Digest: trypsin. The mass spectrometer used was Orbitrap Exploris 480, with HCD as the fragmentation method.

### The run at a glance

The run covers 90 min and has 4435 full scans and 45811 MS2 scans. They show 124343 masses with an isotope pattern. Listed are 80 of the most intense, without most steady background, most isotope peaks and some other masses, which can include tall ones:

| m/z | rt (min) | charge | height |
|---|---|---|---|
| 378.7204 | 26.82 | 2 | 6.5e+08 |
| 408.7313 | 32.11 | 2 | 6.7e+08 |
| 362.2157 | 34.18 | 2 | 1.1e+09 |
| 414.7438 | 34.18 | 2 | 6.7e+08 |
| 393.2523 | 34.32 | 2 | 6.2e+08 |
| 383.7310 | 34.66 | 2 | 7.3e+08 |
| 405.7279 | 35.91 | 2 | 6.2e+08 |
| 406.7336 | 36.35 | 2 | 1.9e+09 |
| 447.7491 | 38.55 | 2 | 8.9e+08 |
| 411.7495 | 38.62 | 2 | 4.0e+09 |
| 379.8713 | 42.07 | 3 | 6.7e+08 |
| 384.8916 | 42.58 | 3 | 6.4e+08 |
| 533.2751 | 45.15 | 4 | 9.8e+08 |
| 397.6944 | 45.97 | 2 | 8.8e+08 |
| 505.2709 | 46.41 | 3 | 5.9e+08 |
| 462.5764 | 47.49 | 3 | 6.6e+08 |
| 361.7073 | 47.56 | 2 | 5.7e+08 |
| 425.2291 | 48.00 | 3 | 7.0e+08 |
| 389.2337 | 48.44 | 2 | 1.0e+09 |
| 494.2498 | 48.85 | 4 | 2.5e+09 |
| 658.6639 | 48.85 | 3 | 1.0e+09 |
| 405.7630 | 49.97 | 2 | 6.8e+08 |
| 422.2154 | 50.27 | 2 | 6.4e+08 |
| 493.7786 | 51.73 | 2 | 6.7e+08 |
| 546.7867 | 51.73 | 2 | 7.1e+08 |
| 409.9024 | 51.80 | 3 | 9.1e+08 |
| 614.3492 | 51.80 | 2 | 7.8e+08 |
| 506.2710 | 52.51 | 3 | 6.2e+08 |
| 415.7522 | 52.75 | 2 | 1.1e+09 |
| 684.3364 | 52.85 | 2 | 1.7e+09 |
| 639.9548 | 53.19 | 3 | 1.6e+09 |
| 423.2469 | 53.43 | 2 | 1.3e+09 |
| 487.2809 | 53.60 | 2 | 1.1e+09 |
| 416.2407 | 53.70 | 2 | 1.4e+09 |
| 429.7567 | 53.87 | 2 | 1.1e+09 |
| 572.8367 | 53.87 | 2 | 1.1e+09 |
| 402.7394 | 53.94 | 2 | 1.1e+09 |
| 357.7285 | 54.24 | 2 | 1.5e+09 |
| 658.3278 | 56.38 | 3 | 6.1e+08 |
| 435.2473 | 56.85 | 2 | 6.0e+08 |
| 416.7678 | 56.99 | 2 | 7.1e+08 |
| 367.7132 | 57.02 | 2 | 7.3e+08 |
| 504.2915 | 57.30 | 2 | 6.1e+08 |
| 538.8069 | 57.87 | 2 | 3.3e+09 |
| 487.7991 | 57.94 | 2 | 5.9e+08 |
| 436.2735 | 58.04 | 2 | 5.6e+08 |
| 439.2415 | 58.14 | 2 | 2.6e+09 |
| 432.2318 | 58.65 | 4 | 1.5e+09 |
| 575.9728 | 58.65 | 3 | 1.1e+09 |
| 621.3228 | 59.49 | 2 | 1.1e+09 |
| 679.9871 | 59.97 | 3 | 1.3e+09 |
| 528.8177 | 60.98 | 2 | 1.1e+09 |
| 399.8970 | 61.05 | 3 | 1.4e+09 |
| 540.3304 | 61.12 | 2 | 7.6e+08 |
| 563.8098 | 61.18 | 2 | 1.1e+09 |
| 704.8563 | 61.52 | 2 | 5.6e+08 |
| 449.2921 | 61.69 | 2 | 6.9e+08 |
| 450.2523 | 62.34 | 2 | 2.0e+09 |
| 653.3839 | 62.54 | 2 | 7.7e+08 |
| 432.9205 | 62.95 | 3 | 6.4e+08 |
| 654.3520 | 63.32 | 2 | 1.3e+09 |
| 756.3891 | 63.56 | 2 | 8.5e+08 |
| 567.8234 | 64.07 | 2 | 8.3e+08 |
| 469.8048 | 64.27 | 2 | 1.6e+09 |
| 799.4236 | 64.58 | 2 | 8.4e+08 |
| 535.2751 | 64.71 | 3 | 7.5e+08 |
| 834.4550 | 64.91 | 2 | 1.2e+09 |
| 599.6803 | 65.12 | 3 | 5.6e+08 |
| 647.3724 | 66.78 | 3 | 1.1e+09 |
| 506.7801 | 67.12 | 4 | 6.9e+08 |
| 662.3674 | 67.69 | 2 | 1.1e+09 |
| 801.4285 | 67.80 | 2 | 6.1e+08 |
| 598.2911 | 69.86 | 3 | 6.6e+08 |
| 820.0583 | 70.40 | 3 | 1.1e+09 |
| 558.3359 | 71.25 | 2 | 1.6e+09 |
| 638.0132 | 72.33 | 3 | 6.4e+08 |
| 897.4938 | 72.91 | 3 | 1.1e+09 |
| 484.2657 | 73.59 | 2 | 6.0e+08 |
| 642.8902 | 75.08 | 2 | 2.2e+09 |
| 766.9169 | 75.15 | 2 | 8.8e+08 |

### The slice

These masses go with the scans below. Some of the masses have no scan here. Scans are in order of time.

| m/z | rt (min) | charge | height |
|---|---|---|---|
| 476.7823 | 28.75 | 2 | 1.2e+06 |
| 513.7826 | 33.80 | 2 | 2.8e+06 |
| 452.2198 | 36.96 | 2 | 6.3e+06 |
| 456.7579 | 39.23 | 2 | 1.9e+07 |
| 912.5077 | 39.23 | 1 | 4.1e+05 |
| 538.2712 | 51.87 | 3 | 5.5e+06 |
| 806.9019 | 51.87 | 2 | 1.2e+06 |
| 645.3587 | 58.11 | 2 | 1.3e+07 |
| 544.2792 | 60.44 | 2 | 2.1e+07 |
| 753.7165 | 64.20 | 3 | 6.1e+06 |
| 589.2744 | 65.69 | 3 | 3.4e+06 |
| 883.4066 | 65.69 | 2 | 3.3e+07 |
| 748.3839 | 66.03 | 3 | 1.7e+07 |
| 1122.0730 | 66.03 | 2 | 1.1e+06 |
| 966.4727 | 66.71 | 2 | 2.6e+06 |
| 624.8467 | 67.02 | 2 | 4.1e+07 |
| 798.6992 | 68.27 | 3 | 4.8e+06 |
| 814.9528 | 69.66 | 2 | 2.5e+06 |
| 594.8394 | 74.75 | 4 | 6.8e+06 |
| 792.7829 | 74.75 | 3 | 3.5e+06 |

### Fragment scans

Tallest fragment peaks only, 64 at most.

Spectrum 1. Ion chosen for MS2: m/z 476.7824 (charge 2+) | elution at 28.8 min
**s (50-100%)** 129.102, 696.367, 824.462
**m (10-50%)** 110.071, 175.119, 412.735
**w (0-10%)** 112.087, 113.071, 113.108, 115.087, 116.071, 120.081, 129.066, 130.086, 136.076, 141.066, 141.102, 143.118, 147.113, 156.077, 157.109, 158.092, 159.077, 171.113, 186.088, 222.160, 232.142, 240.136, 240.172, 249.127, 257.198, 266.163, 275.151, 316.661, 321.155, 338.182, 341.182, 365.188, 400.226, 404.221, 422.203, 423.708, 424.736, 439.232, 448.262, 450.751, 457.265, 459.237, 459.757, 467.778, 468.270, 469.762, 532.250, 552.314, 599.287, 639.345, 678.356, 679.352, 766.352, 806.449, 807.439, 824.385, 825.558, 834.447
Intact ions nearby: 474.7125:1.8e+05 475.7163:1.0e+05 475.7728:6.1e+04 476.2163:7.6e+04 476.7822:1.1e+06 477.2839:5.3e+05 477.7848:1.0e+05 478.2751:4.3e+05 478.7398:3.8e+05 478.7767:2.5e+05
Best match: KKGSLTYR (prob. 99%)
What each peak is: 112.09: immonium R-17; 136.08: immonium Y; 157.11: y1-18; 158.09: y1-17; 175.12: y1; 240.17: b2-17; 257.20: b2; 321.16: y2-17; 338.18: y2; 404.22: y7-17(2+); 412.74: y7(2+); 422.20: y3-17; 439.23: y3; 467.78: precursor-18(2+); 468.27: precursor-17(2+); 552.31: y4; 639.35: y5; 678.36: y6-18; 696.37: y6; 806.45: y7-18; 807.44: y7-17; 824.46: y7

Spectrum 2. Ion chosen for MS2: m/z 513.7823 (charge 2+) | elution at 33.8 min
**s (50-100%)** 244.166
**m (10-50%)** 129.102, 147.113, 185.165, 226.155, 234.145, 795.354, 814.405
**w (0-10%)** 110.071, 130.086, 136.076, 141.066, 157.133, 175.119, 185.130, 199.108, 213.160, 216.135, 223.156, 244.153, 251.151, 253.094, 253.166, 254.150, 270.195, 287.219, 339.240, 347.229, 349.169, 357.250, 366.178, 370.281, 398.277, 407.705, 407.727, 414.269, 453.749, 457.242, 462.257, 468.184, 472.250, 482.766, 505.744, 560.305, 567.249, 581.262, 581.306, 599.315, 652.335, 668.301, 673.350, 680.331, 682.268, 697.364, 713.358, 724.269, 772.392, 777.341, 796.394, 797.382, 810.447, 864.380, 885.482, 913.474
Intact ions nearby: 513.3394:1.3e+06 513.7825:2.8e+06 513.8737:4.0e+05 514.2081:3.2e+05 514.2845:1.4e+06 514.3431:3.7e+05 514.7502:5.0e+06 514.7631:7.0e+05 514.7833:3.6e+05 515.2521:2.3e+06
Best match: IVTNHDLSK (prob. 99%)
What each peak is: 110.07: immonium H; 129.10: y1-18; 130.09: y1-17; 147.11: y1; 185.17: a2; 213.16: b2; 216.14: y2-18; 234.15: y2; 347.23: y3; 366.18: internal HDL; 407.71: y7(2+); 457.24: y8(2+); 462.26: y4; 468.18: internal TNHD; 581.31: y5-18; 599.32: y5; 680.33: b6; 713.36: y6; 796.39: y7-18; 797.38: y7-17; 814.41: y7; 913.47: y8

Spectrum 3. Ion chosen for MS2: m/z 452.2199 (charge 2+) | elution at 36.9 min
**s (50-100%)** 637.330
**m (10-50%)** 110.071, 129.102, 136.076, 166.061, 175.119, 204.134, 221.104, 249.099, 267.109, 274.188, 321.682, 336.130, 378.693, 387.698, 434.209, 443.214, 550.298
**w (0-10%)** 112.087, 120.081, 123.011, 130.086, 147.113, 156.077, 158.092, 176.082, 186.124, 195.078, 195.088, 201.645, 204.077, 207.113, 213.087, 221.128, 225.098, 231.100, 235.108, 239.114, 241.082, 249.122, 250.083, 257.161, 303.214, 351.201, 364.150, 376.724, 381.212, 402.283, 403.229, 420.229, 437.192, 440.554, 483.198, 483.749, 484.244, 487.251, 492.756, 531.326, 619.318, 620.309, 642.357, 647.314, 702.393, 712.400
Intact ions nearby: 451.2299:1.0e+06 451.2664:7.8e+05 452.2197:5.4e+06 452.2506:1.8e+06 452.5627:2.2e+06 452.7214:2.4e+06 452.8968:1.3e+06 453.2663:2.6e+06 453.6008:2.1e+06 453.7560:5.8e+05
Best match: EHSFEVR (prob. 99%)
What each peak is: 110.07: immonium H; 112.09: immonium R-17; 120.08: immonium F; 158.09: y1-17; 175.12: y1; 207.11: internal SF-28; 225.10: internal HS; 235.11: internal SF; 239.11: a2; 249.10: b2-18; 257.16: y2-17; 267.11: b2; 274.19: y2; 336.13: b3-18; 364.15: internal SFE; 378.69: y6-18(2+); 387.70: y6(2+); 403.23: y3; 443.21: precursor-18(2+); 483.20: b4-18; 550.30: y4; 619.32: y5-18; 620.31: y5-17; 637.33: y5

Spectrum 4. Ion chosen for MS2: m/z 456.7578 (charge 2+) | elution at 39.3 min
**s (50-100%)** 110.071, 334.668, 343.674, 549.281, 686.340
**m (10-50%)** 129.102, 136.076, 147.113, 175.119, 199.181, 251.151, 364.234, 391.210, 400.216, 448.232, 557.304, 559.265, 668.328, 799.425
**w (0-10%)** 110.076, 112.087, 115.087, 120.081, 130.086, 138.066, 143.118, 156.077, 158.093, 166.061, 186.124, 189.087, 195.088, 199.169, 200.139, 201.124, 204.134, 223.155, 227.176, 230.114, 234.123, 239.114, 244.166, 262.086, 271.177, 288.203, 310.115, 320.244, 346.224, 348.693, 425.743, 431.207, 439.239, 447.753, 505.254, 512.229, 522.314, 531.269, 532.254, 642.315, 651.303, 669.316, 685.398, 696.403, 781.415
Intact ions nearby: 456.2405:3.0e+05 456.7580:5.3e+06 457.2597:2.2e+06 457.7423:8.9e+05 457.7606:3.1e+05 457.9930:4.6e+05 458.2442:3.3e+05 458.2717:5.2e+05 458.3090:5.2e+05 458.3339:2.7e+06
Best match: ILHTC(+57.02)IR (prob. 99%)
What each peak is: 110.07: immonium H; 112.09: immonium R-17; 158.09: y1-17; 175.12: y1; 199.18: a2; 223.16: internal LH-28; 227.18: b2; 239.11: internal HT; 251.15: internal LH; 262.09: internal TC(+57.02); 271.18: y2-17; 288.20: y2; 334.67: y5-18(2+); 343.67: y5(2+); 346.22: b3-18; 364.23: b3; 391.21: y6-18(2+); 400.22: y6(2+); 431.21: y3-17; 447.75: precursor-18(2+); 448.23: y3; 512.23: internal LHTC(+57.02); 531.27: y4-18; 532.25: y4-17; 549.28: y4; 668.33: y5-18; 669.32: y5-17; 686.34: y5; 781.42: y6-18; 799.43: y6

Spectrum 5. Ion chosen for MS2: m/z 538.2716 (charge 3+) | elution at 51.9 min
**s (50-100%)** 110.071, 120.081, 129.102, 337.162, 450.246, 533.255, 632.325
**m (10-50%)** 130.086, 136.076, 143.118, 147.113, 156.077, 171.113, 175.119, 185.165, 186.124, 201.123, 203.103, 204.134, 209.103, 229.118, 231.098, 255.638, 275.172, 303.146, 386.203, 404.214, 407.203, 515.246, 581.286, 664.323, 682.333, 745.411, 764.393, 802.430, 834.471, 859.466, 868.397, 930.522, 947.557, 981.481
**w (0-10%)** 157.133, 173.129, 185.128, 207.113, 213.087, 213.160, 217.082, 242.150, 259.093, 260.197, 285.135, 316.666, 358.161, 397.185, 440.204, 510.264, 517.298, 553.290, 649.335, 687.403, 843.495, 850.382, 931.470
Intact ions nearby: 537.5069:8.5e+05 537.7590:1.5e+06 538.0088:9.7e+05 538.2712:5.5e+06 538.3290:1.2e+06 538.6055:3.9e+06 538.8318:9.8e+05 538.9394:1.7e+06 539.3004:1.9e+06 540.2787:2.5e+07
Best match: AHQLMTEGLVEEAGK (prob. 99%)
What each peak is: 110.07: immonium H; 129.10: y1-18; 130.09: y1-17; 143.12: internal GL-28; 147.11: y1; 171.11: internal GL; 185.17: internal LV-28; 186.12: y2-18; 201.12: internal VE-28; 203.10: internal TE-28; 204.13: y2; 209.10: b2; 213.09: internal TE-18; 213.16: internal LV; 229.12: internal VE; 231.10: internal TE; 242.15: internal QL; 259.09: internal EE; 275.17: y3; 316.67: y6(2+); 337.16: b3; 358.16: internal VEE; 386.20: y4-18; 397.19: b7-18(2+); 404.21: y4; 450.25: b4; 515.25: y5-18; 533.26: y5; 553.29: a5; 581.29: b5; 632.33: y6; 664.32: b6-18; 682.33: b6; 745.41: y7; 802.43: y8; 850.38: b8-18; 868.40: b8; 931.47: y9; 981.48: b9
Probably mixed in: KLFAVIQEK/2 at m/z 538.33, with 517.30: y4; 687.40: y6; 834.47: y7; 947.56: y8

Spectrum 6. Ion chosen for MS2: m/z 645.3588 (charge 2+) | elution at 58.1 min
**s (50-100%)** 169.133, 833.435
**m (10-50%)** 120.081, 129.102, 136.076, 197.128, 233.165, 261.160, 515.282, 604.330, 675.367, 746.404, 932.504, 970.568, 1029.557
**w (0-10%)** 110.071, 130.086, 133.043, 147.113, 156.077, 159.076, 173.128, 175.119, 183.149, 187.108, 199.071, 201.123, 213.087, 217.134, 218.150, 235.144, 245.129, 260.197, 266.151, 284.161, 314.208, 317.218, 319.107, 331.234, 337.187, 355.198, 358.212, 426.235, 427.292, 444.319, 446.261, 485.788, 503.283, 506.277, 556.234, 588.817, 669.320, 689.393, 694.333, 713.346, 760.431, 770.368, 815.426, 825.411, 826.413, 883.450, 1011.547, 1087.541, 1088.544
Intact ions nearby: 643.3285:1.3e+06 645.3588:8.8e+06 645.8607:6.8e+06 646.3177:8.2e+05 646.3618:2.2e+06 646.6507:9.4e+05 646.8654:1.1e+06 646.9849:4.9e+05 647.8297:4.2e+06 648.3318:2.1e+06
Best match: IFPVSAATGEGLK (prob. 99%)
What each peak is: 120.08: immonium F; 129.10: y1-18; 130.09: y1-17; 147.11: y1; 159.08: internal SA; 169.13: internal PV-28; 187.11: internal VS; 197.13: internal PV; 217.13: internal FP-28; 233.17: a2; 245.13: internal FP; 260.20: y2; 261.16: b2; 266.15: internal PVS-18; 284.16: internal PVS; 317.22: y3; 355.20: internal PVSA; 358.21: b3; 426.24: internal PVSAA; 446.26: y4; 503.28: y5; 506.28: y11-18(2+); 515.28: y11(2+); 588.82: y12(2+); 604.33: y6; 675.37: y7; 746.40: y8; 815.43: y9-18; 833.44: y9; 932.50: y10; 1011.55: y11-18; 1029.56: y11

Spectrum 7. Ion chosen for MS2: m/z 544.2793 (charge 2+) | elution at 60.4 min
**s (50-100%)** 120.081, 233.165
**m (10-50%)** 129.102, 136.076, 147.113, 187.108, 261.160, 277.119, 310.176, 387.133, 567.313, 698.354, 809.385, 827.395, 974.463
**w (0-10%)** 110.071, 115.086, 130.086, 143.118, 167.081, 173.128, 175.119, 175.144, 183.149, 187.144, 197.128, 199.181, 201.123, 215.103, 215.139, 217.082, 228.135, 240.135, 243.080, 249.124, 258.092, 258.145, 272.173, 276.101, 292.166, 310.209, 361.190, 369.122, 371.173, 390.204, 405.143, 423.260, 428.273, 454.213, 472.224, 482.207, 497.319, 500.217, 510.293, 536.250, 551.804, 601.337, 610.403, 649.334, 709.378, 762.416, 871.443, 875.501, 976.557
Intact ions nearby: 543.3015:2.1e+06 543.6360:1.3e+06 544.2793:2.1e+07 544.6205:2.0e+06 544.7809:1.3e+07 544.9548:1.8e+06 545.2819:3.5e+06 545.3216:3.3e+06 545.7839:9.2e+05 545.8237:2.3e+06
Best match: LFEMGSIYK (prob. 99%)
What each peak is: 120.08: immonium F; 129.10: y1-18; 130.09: y1-17; 136.08: immonium Y; 147.11: y1; 173.13: internal SI-28; 201.12: internal SI; 233.17: a2; 240.14: internal GSI-18; 249.12: internal FE-28; 258.09: internal MGS-18; 258.15: internal GSI; 261.16: b2; 276.10: internal MGS; 277.12: internal FE; 292.17: y2-18; 310.18: y2; 390.20: b3; 405.14: internal EMGS; 423.26: y3; 510.29: y4; 567.31: y5; 698.35: y6; 809.39: y7-18; 827.40: y7; 974.46: y8

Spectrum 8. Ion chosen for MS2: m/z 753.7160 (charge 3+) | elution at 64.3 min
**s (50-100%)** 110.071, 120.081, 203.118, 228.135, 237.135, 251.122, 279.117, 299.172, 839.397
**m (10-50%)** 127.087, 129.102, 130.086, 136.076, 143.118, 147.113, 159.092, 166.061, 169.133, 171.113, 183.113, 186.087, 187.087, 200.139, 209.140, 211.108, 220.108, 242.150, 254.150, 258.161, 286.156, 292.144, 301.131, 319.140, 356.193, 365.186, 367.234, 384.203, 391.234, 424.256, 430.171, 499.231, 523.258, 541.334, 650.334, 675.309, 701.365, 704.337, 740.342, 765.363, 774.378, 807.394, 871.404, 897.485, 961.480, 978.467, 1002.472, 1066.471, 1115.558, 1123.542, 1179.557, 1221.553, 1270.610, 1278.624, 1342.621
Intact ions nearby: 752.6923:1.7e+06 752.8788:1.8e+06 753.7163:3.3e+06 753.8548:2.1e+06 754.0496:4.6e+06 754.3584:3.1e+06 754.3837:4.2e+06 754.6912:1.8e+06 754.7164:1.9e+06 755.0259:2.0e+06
Best match: INALGIPTHYIDADLEAGTM(+15.99)K (prob. 90%)
What each peak is: 110.07: immonium H; 129.10: y1-18; 130.09: y1-17; 136.08: immonium Y; 147.11: y1; 200.14: a2; 211.11: b2-17; 228.14: b2; 242.15: internal ALG; 299.17: b3; 356.19: internal NALG; 499.23: internal PTHY; 523.26: y5; 740.34: y13(2+); 807.39: y15-64(2+); 839.40: y15(2+); 1002.47: y10-64; 1066.47: y10; 1115.56: y11-64; 1179.56: y11; 1278.62: y12-64; 1342.62: y12
Probably mixed in: FMIQPGHIESC(+57.02)PVDWVM(+15.99)AK/3 at m/z 754.36, with 279.12: b2; 365.19: y3; 650.33: y5; 765.36: y6; 961.48: y8

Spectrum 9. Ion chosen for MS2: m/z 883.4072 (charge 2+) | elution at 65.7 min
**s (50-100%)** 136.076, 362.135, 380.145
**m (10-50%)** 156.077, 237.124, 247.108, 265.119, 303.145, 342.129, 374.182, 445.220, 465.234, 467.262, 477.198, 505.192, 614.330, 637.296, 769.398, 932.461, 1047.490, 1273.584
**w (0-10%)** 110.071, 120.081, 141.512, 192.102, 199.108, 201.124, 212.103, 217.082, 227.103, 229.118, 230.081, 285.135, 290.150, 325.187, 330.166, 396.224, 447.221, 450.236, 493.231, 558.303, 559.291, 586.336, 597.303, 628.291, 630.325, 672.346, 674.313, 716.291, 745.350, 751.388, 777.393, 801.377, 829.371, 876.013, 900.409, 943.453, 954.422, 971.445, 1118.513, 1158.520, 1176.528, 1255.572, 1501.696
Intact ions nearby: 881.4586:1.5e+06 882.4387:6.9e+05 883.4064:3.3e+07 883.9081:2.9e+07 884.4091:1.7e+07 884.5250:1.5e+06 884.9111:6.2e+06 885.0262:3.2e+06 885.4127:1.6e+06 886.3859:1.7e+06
Best match: YTDLPEDYPNLAAFH (prob. 99%)
What each peak is: 110.07: immonium H; 120.08: immonium F; 136.08: immonium Y; 156.08: y1; 199.11: internal PE-28; 201.12: internal DL-28; 212.10: internal PN; 217.08: internal TD; 227.10: internal PE; 229.12: internal DL; 237.12: a2; 247.11: b2-18; 265.12: b2; 285.14: y2-18; 290.15: internal AAF; 303.15: y2; 325.19: internal PNL; 330.17: internal TDL; 342.13: internal PED; 362.14: b3-18; 374.18: y3; 380.15: b3; 396.22: internal PNLA; 445.22: y4; 465.23: a4; 467.26: internal PNLAA; 493.23: b4; 505.19: internal PEDY; 558.30: y5; 614.33: internal PNLAAF; 628.29: y11-18(2+); 637.30: y11(2+); 672.35: y6; 716.29: internal PEDYPN; 769.40: y7; 932.46: y8; 1047.49: y9; 1158.52: y10-18; 1176.53: y10; 1255.57: y11-18; 1273.58: y11; 1501.70: y13

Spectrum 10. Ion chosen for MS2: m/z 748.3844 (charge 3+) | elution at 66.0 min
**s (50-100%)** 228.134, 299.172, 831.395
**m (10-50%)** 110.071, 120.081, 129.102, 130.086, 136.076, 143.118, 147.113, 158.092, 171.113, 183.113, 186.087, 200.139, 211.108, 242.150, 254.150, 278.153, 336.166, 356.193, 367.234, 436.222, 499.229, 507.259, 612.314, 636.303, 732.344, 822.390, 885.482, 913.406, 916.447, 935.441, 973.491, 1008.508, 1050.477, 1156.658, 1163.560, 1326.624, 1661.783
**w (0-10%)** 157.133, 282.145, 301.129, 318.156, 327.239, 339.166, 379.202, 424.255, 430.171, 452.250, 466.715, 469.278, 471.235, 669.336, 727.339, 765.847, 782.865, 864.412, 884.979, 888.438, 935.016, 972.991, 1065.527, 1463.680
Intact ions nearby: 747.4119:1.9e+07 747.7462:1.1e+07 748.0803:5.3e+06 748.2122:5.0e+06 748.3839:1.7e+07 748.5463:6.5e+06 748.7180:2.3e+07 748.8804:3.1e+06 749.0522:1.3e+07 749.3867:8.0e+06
Against scan 8, the neutral mass is about 15.99 Da lighter. Recurring here: that scan's b2, b3 and y1. Shifted by that mass, divided by the ion's charge: that scan's y5 to 507.26, y10 to 1050.48, y11 to 1163.56, y12 to 1326.62, y13(2+) to 732.34.
Best match: INALGIPTHYIDADLEAGTMK (prob. 99%)
What each peak is: 110.07: immonium H; 129.10: y1-18; 130.09: y1-17; 136.08: immonium Y; 143.12: internal LG-28; 147.11: y1; 158.09: internal NA-28; 171.11: internal LG; 186.09: internal NA; 200.14: a2; 211.11: b2-17; 228.13: b2; 242.15: internal ALG; 278.15: y2; 282.15: b3-17; 299.17: b3; 301.13: internal HY; 318.16: internal PTH-18; 336.17: internal PTH; 356.19: internal NALG; 379.20: y3; 436.22: y4; 452.25: b5-17; 469.28: b5; 499.23: internal PTHY; 507.26: y5; 612.31: internal PTHYI; 636.30: y6; 727.34: internal PTHYID; 732.34: y13(2+); 782.87: y14(2+); 822.39: y15-18(2+); 831.40: y15(2+); 864.41: y8; 916.45: y17(2+); 972.99: y18(2+); 973.49: y18(2+)+i; 1008.51: y19(2+); 1050.48: y10; 1065.53: y20(2+); 1163.56: y11; 1326.62: y12; 1463.68: y13; 1661.78: y15

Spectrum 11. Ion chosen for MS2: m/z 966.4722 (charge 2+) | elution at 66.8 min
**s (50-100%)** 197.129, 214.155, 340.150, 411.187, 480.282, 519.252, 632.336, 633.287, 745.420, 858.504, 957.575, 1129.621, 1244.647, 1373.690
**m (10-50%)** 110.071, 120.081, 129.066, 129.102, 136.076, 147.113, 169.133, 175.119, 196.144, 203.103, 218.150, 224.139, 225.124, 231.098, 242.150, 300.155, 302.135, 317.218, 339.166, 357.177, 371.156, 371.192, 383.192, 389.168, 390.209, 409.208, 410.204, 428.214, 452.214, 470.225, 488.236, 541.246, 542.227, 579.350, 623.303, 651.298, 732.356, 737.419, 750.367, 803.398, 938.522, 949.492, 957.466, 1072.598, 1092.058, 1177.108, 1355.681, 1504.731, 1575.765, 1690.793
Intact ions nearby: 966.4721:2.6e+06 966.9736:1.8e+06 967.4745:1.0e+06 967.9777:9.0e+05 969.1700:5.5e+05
Best match: QIDAMEDGDVLLLENTR (prob. 99%)
What each peak is: 175.12: y1; 214.16: a2; 224.14: b2-18; 225.12: b2-17; 242.15: b2; 300.16: internal IDA; 339.17: b3-18; 340.15: b3-17; 357.18: b3; 390.21: y3; 410.20: b4-18; 411.19: b4-17; 428.21: b4; 519.25: y4; 541.25: b5-18; 542.23: b5-17; 632.34: y5; 745.42: y6; 858.50: y7; 957.47: precursor-18(2+); 957.58: y8; 1072.60: y9; 1129.62: y10; 1244.65: y11; 1355.68: y12-18; 1373.69: y12; 1504.73: y13; 1575.77: y14; 1690.79: y15

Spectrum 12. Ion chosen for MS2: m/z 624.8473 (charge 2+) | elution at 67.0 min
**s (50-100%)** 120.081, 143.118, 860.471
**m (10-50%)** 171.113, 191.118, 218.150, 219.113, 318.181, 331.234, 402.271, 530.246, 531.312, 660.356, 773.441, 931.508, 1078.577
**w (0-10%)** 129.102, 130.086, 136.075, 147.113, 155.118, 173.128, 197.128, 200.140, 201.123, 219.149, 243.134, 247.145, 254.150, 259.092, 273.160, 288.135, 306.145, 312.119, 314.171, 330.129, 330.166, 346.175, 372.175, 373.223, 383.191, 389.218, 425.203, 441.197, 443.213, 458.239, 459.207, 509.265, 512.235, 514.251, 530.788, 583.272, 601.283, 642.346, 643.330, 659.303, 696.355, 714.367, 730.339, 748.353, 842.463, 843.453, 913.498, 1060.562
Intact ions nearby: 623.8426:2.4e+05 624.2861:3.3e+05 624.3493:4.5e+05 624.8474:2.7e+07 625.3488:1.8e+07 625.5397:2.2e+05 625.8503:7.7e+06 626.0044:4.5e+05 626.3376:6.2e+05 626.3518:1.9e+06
Best match: AVFASIEEALAK (prob. 99%)
What each peak is: 120.08: immonium F; 129.10: y1-18; 130.09: y1-17; 143.12: a2; 147.11: y1; 171.11: b2; 191.12: internal FA-28; 200.14: y2-18; 201.12: y2-17; 218.15: y2; 219.11: internal FA; 219.15: internal VF-28; 243.13: internal IE; 247.15: internal VF; 259.09: internal EE; 288.14: internal FAS-18; 306.15: internal FAS; 312.12: internal EEA-18; 314.17: internal EAL; 318.18: b3; 330.13: internal EEA; 330.17: internal SIE; 331.23: y3; 372.18: internal IEE; 389.22: b4; 402.27: y4; 443.21: internal IEEA; 458.24: b5-18; 459.21: internal SIEE; 530.79: y10-18(2+); 531.31: y5; 642.35: y6-18; 643.33: y6-17; 660.36: y6; 773.44: y7; 842.46: y8-18; 843.45: y8-17; 860.47: y8; 913.50: y9-18; 931.51: y9; 1060.56: y10-18; 1078.58: y10

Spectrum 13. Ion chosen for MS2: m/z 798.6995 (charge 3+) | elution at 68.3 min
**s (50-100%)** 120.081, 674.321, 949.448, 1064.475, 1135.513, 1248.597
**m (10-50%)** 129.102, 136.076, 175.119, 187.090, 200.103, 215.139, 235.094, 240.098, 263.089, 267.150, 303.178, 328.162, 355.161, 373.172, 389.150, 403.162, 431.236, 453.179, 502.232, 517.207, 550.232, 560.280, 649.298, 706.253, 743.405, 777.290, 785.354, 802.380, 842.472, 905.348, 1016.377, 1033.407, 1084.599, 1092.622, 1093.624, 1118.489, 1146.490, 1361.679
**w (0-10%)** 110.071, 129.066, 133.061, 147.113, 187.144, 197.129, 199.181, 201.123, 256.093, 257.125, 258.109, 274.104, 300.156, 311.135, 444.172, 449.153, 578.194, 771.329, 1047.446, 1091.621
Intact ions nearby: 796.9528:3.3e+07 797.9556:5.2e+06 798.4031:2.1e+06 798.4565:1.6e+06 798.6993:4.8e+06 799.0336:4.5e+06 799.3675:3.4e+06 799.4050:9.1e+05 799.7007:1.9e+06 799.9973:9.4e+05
Best match: MMADEQAQQIIADFQNEQQR (prob. 99%)
What each peak is: 120.08: immonium F; 175.12: y1; 200.10: internal QA; 235.09: a2; 240.10: internal EQ-18; 257.13: internal QQ; 258.11: internal EQ; 263.09: b2; 300.16: internal IAD; 303.18: y2; 328.16: internal QAQ; 431.24: y3; 444.17: internal ADEQ; 449.15: b4; 560.28: y4; 578.19: b5; 674.32: y5; 706.25: b6; 777.29: b7; 785.35: y6-17; 802.38: y6; 905.35: b8; 949.45: y7; 1016.38: b9-17; 1033.41: b9; 1047.45: y8-17; 1064.48: y8; 1118.49: y9-17; 1135.51: y9; 1146.49: b10; 1248.60: y10; 1361.68: y11

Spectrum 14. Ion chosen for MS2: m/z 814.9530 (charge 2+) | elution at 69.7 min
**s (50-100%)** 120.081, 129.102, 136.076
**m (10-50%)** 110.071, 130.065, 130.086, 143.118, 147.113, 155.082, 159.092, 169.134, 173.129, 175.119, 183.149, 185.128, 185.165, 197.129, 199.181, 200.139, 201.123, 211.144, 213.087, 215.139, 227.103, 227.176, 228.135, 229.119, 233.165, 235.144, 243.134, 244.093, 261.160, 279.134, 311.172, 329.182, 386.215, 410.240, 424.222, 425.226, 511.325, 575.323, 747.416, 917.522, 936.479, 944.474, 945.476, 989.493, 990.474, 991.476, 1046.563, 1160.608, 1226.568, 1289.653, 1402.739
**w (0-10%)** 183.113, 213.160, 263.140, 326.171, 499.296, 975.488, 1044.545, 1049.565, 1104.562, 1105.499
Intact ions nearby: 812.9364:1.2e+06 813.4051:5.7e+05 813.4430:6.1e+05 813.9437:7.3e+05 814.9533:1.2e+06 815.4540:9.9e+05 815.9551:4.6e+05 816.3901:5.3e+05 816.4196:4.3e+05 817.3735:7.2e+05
Best match: ILLENEGITFLPGGR (prob. 99%)
What each peak is: 120.08: immonium F; 175.12: y1; 199.18: a2; 227.18: b2; 386.22: y4; 499.30: y5; 747.42: y7; 917.52: y9; 1046.56: y10; 1160.61: y11; 1289.65: y12; 1402.74: y13

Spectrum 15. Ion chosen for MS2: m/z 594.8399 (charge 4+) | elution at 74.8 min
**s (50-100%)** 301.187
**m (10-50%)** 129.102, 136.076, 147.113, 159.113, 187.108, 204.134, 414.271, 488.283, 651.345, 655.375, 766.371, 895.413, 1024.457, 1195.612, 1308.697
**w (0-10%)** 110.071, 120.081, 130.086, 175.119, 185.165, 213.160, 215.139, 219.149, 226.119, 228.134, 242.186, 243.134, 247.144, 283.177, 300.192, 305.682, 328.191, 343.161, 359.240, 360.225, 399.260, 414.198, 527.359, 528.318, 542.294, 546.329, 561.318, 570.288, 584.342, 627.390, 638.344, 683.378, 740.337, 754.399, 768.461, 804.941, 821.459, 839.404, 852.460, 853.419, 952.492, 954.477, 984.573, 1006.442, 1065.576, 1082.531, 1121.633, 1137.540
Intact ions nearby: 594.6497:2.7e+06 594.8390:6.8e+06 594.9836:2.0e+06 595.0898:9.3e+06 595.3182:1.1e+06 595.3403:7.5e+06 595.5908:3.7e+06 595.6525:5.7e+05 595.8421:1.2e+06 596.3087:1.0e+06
Best match: IKVQDAIGSVLMHDLTQIIPGK (prob. 99%)
What each peak is: 110.07: immonium H; 129.10: y1-18; 130.09: y1-17; 147.11: y1; 185.17: internal VL-28; 187.11: y2-17; 204.13: y2; 213.16: internal VL; 215.14: internal LT; 228.13: internal VQ; 242.19: b2; 283.18: y3-18; 301.19: y3; 328.19: b6(2+); 343.16: internal VQD; 414.20: internal VQDA; 414.27: y4; 527.36: y5; 561.32: y10(2+); 584.34: b5; 638.34: b6-17; 655.38: b6; 683.38: y12(2+); 754.40: b14(2+); 768.46: b7; 804.94: y15(2+); 852.46: b16-18(2+); 984.57: y9; 1121.63: y10
Probably mixed in: SVIVFVLEEDYEAIR/3 at m/z 594.65, with 175.12: y1; 300.19: b3; 359.24: y3; 399.26: b4; 488.28: y4; 546.33: b5; 651.35: y5; 766.37: y6; 895.41: y7; 1024.46: y8; 1137.54: y9

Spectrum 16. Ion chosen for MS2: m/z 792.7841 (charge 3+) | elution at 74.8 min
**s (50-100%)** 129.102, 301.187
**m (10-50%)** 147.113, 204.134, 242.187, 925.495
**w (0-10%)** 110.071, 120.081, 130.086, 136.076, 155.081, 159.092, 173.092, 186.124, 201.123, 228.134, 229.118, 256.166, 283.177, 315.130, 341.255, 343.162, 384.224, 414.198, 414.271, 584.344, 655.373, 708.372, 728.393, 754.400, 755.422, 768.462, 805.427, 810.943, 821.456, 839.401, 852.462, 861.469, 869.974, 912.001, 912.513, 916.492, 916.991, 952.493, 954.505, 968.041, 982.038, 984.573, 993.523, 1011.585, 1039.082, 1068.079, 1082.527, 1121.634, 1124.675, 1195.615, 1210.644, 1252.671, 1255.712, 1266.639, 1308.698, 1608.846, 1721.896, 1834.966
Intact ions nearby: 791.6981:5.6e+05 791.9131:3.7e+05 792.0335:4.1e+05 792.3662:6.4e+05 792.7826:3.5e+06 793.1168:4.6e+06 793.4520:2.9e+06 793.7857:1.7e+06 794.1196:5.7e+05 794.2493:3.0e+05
Same neutral mass as scan 15, at another charge and at about the same time. Recurring here: scan 15's b7, b14(2+), y1, y2, y3, y4, y9 and y10.
Best match: IKVQDAIGSVLMHDLTQIIPGK (prob. 99%)
What each peak is: 110.07: immonium H; 129.10: y1-18; 130.09: y1-17; 147.11: y1; 155.08: internal PG; 186.12: y2-18; 201.12: internal DL-28; 204.13: y2; 228.13: internal VQ; 229.12: internal DL; 242.19: b2; 283.18: y3-18; 301.19: y3; 315.13: internal QDA; 341.26: b3; 343.16: internal VQD; 414.20: internal VQDA; 414.27: y4; 584.34: b5; 655.37: b6; 754.40: b14(2+); 768.46: b7; 810.94: b15(2+); 852.46: b16-18(2+); 861.47: b16(2+); 912.51: b9; 916.49: b17-18(2+); 916.99: b17-17(2+); 925.50: b17(2+); 982.04: b18(2+); 984.57: y9; 1011.59: b10; 1068.08: y20(2+); 1121.63: y10; 1124.68: b11; 1252.67: y11; 1255.71: b12

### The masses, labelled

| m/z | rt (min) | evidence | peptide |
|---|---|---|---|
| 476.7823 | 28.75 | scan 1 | KKGSLTYR |
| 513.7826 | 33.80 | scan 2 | IVTNHDLSK |
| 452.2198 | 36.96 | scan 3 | EHSFEVR |
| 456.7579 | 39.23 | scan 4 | ILHTC(+57.02)IR |
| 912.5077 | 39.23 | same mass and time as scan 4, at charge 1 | ILHTC(+57.02)IR |
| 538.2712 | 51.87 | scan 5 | AHQLMTEGLVEEAGK |
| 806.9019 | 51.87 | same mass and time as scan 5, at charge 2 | AHQLMTEGLVEEAGK |
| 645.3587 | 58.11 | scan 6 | IFPVSAATGEGLK |
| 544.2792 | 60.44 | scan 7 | LFEMGSIYK |
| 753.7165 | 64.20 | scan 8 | INALGIPTHYIDADLEAGTM(+15.99)K |
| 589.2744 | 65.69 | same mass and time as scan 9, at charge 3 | YTDLPEDYPNLAAFH |
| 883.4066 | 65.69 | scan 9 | YTDLPEDYPNLAAFH |
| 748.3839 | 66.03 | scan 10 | INALGIPTHYIDADLEAGTMK |
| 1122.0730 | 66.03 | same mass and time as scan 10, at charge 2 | INALGIPTHYIDADLEAGTMK |
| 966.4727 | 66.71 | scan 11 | QIDAMEDGDVLLLENTR |
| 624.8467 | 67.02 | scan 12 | AVFASIEEALAK |
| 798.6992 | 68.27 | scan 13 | MMADEQAQQIIADFQNEQQR |
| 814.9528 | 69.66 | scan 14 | ILLENEGITFLPGGR |
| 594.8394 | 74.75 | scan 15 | IKVQDAIGSVLMHDLTQIIPGK |
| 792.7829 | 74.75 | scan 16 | IKVQDAIGSVLMHDLTQIIPGK |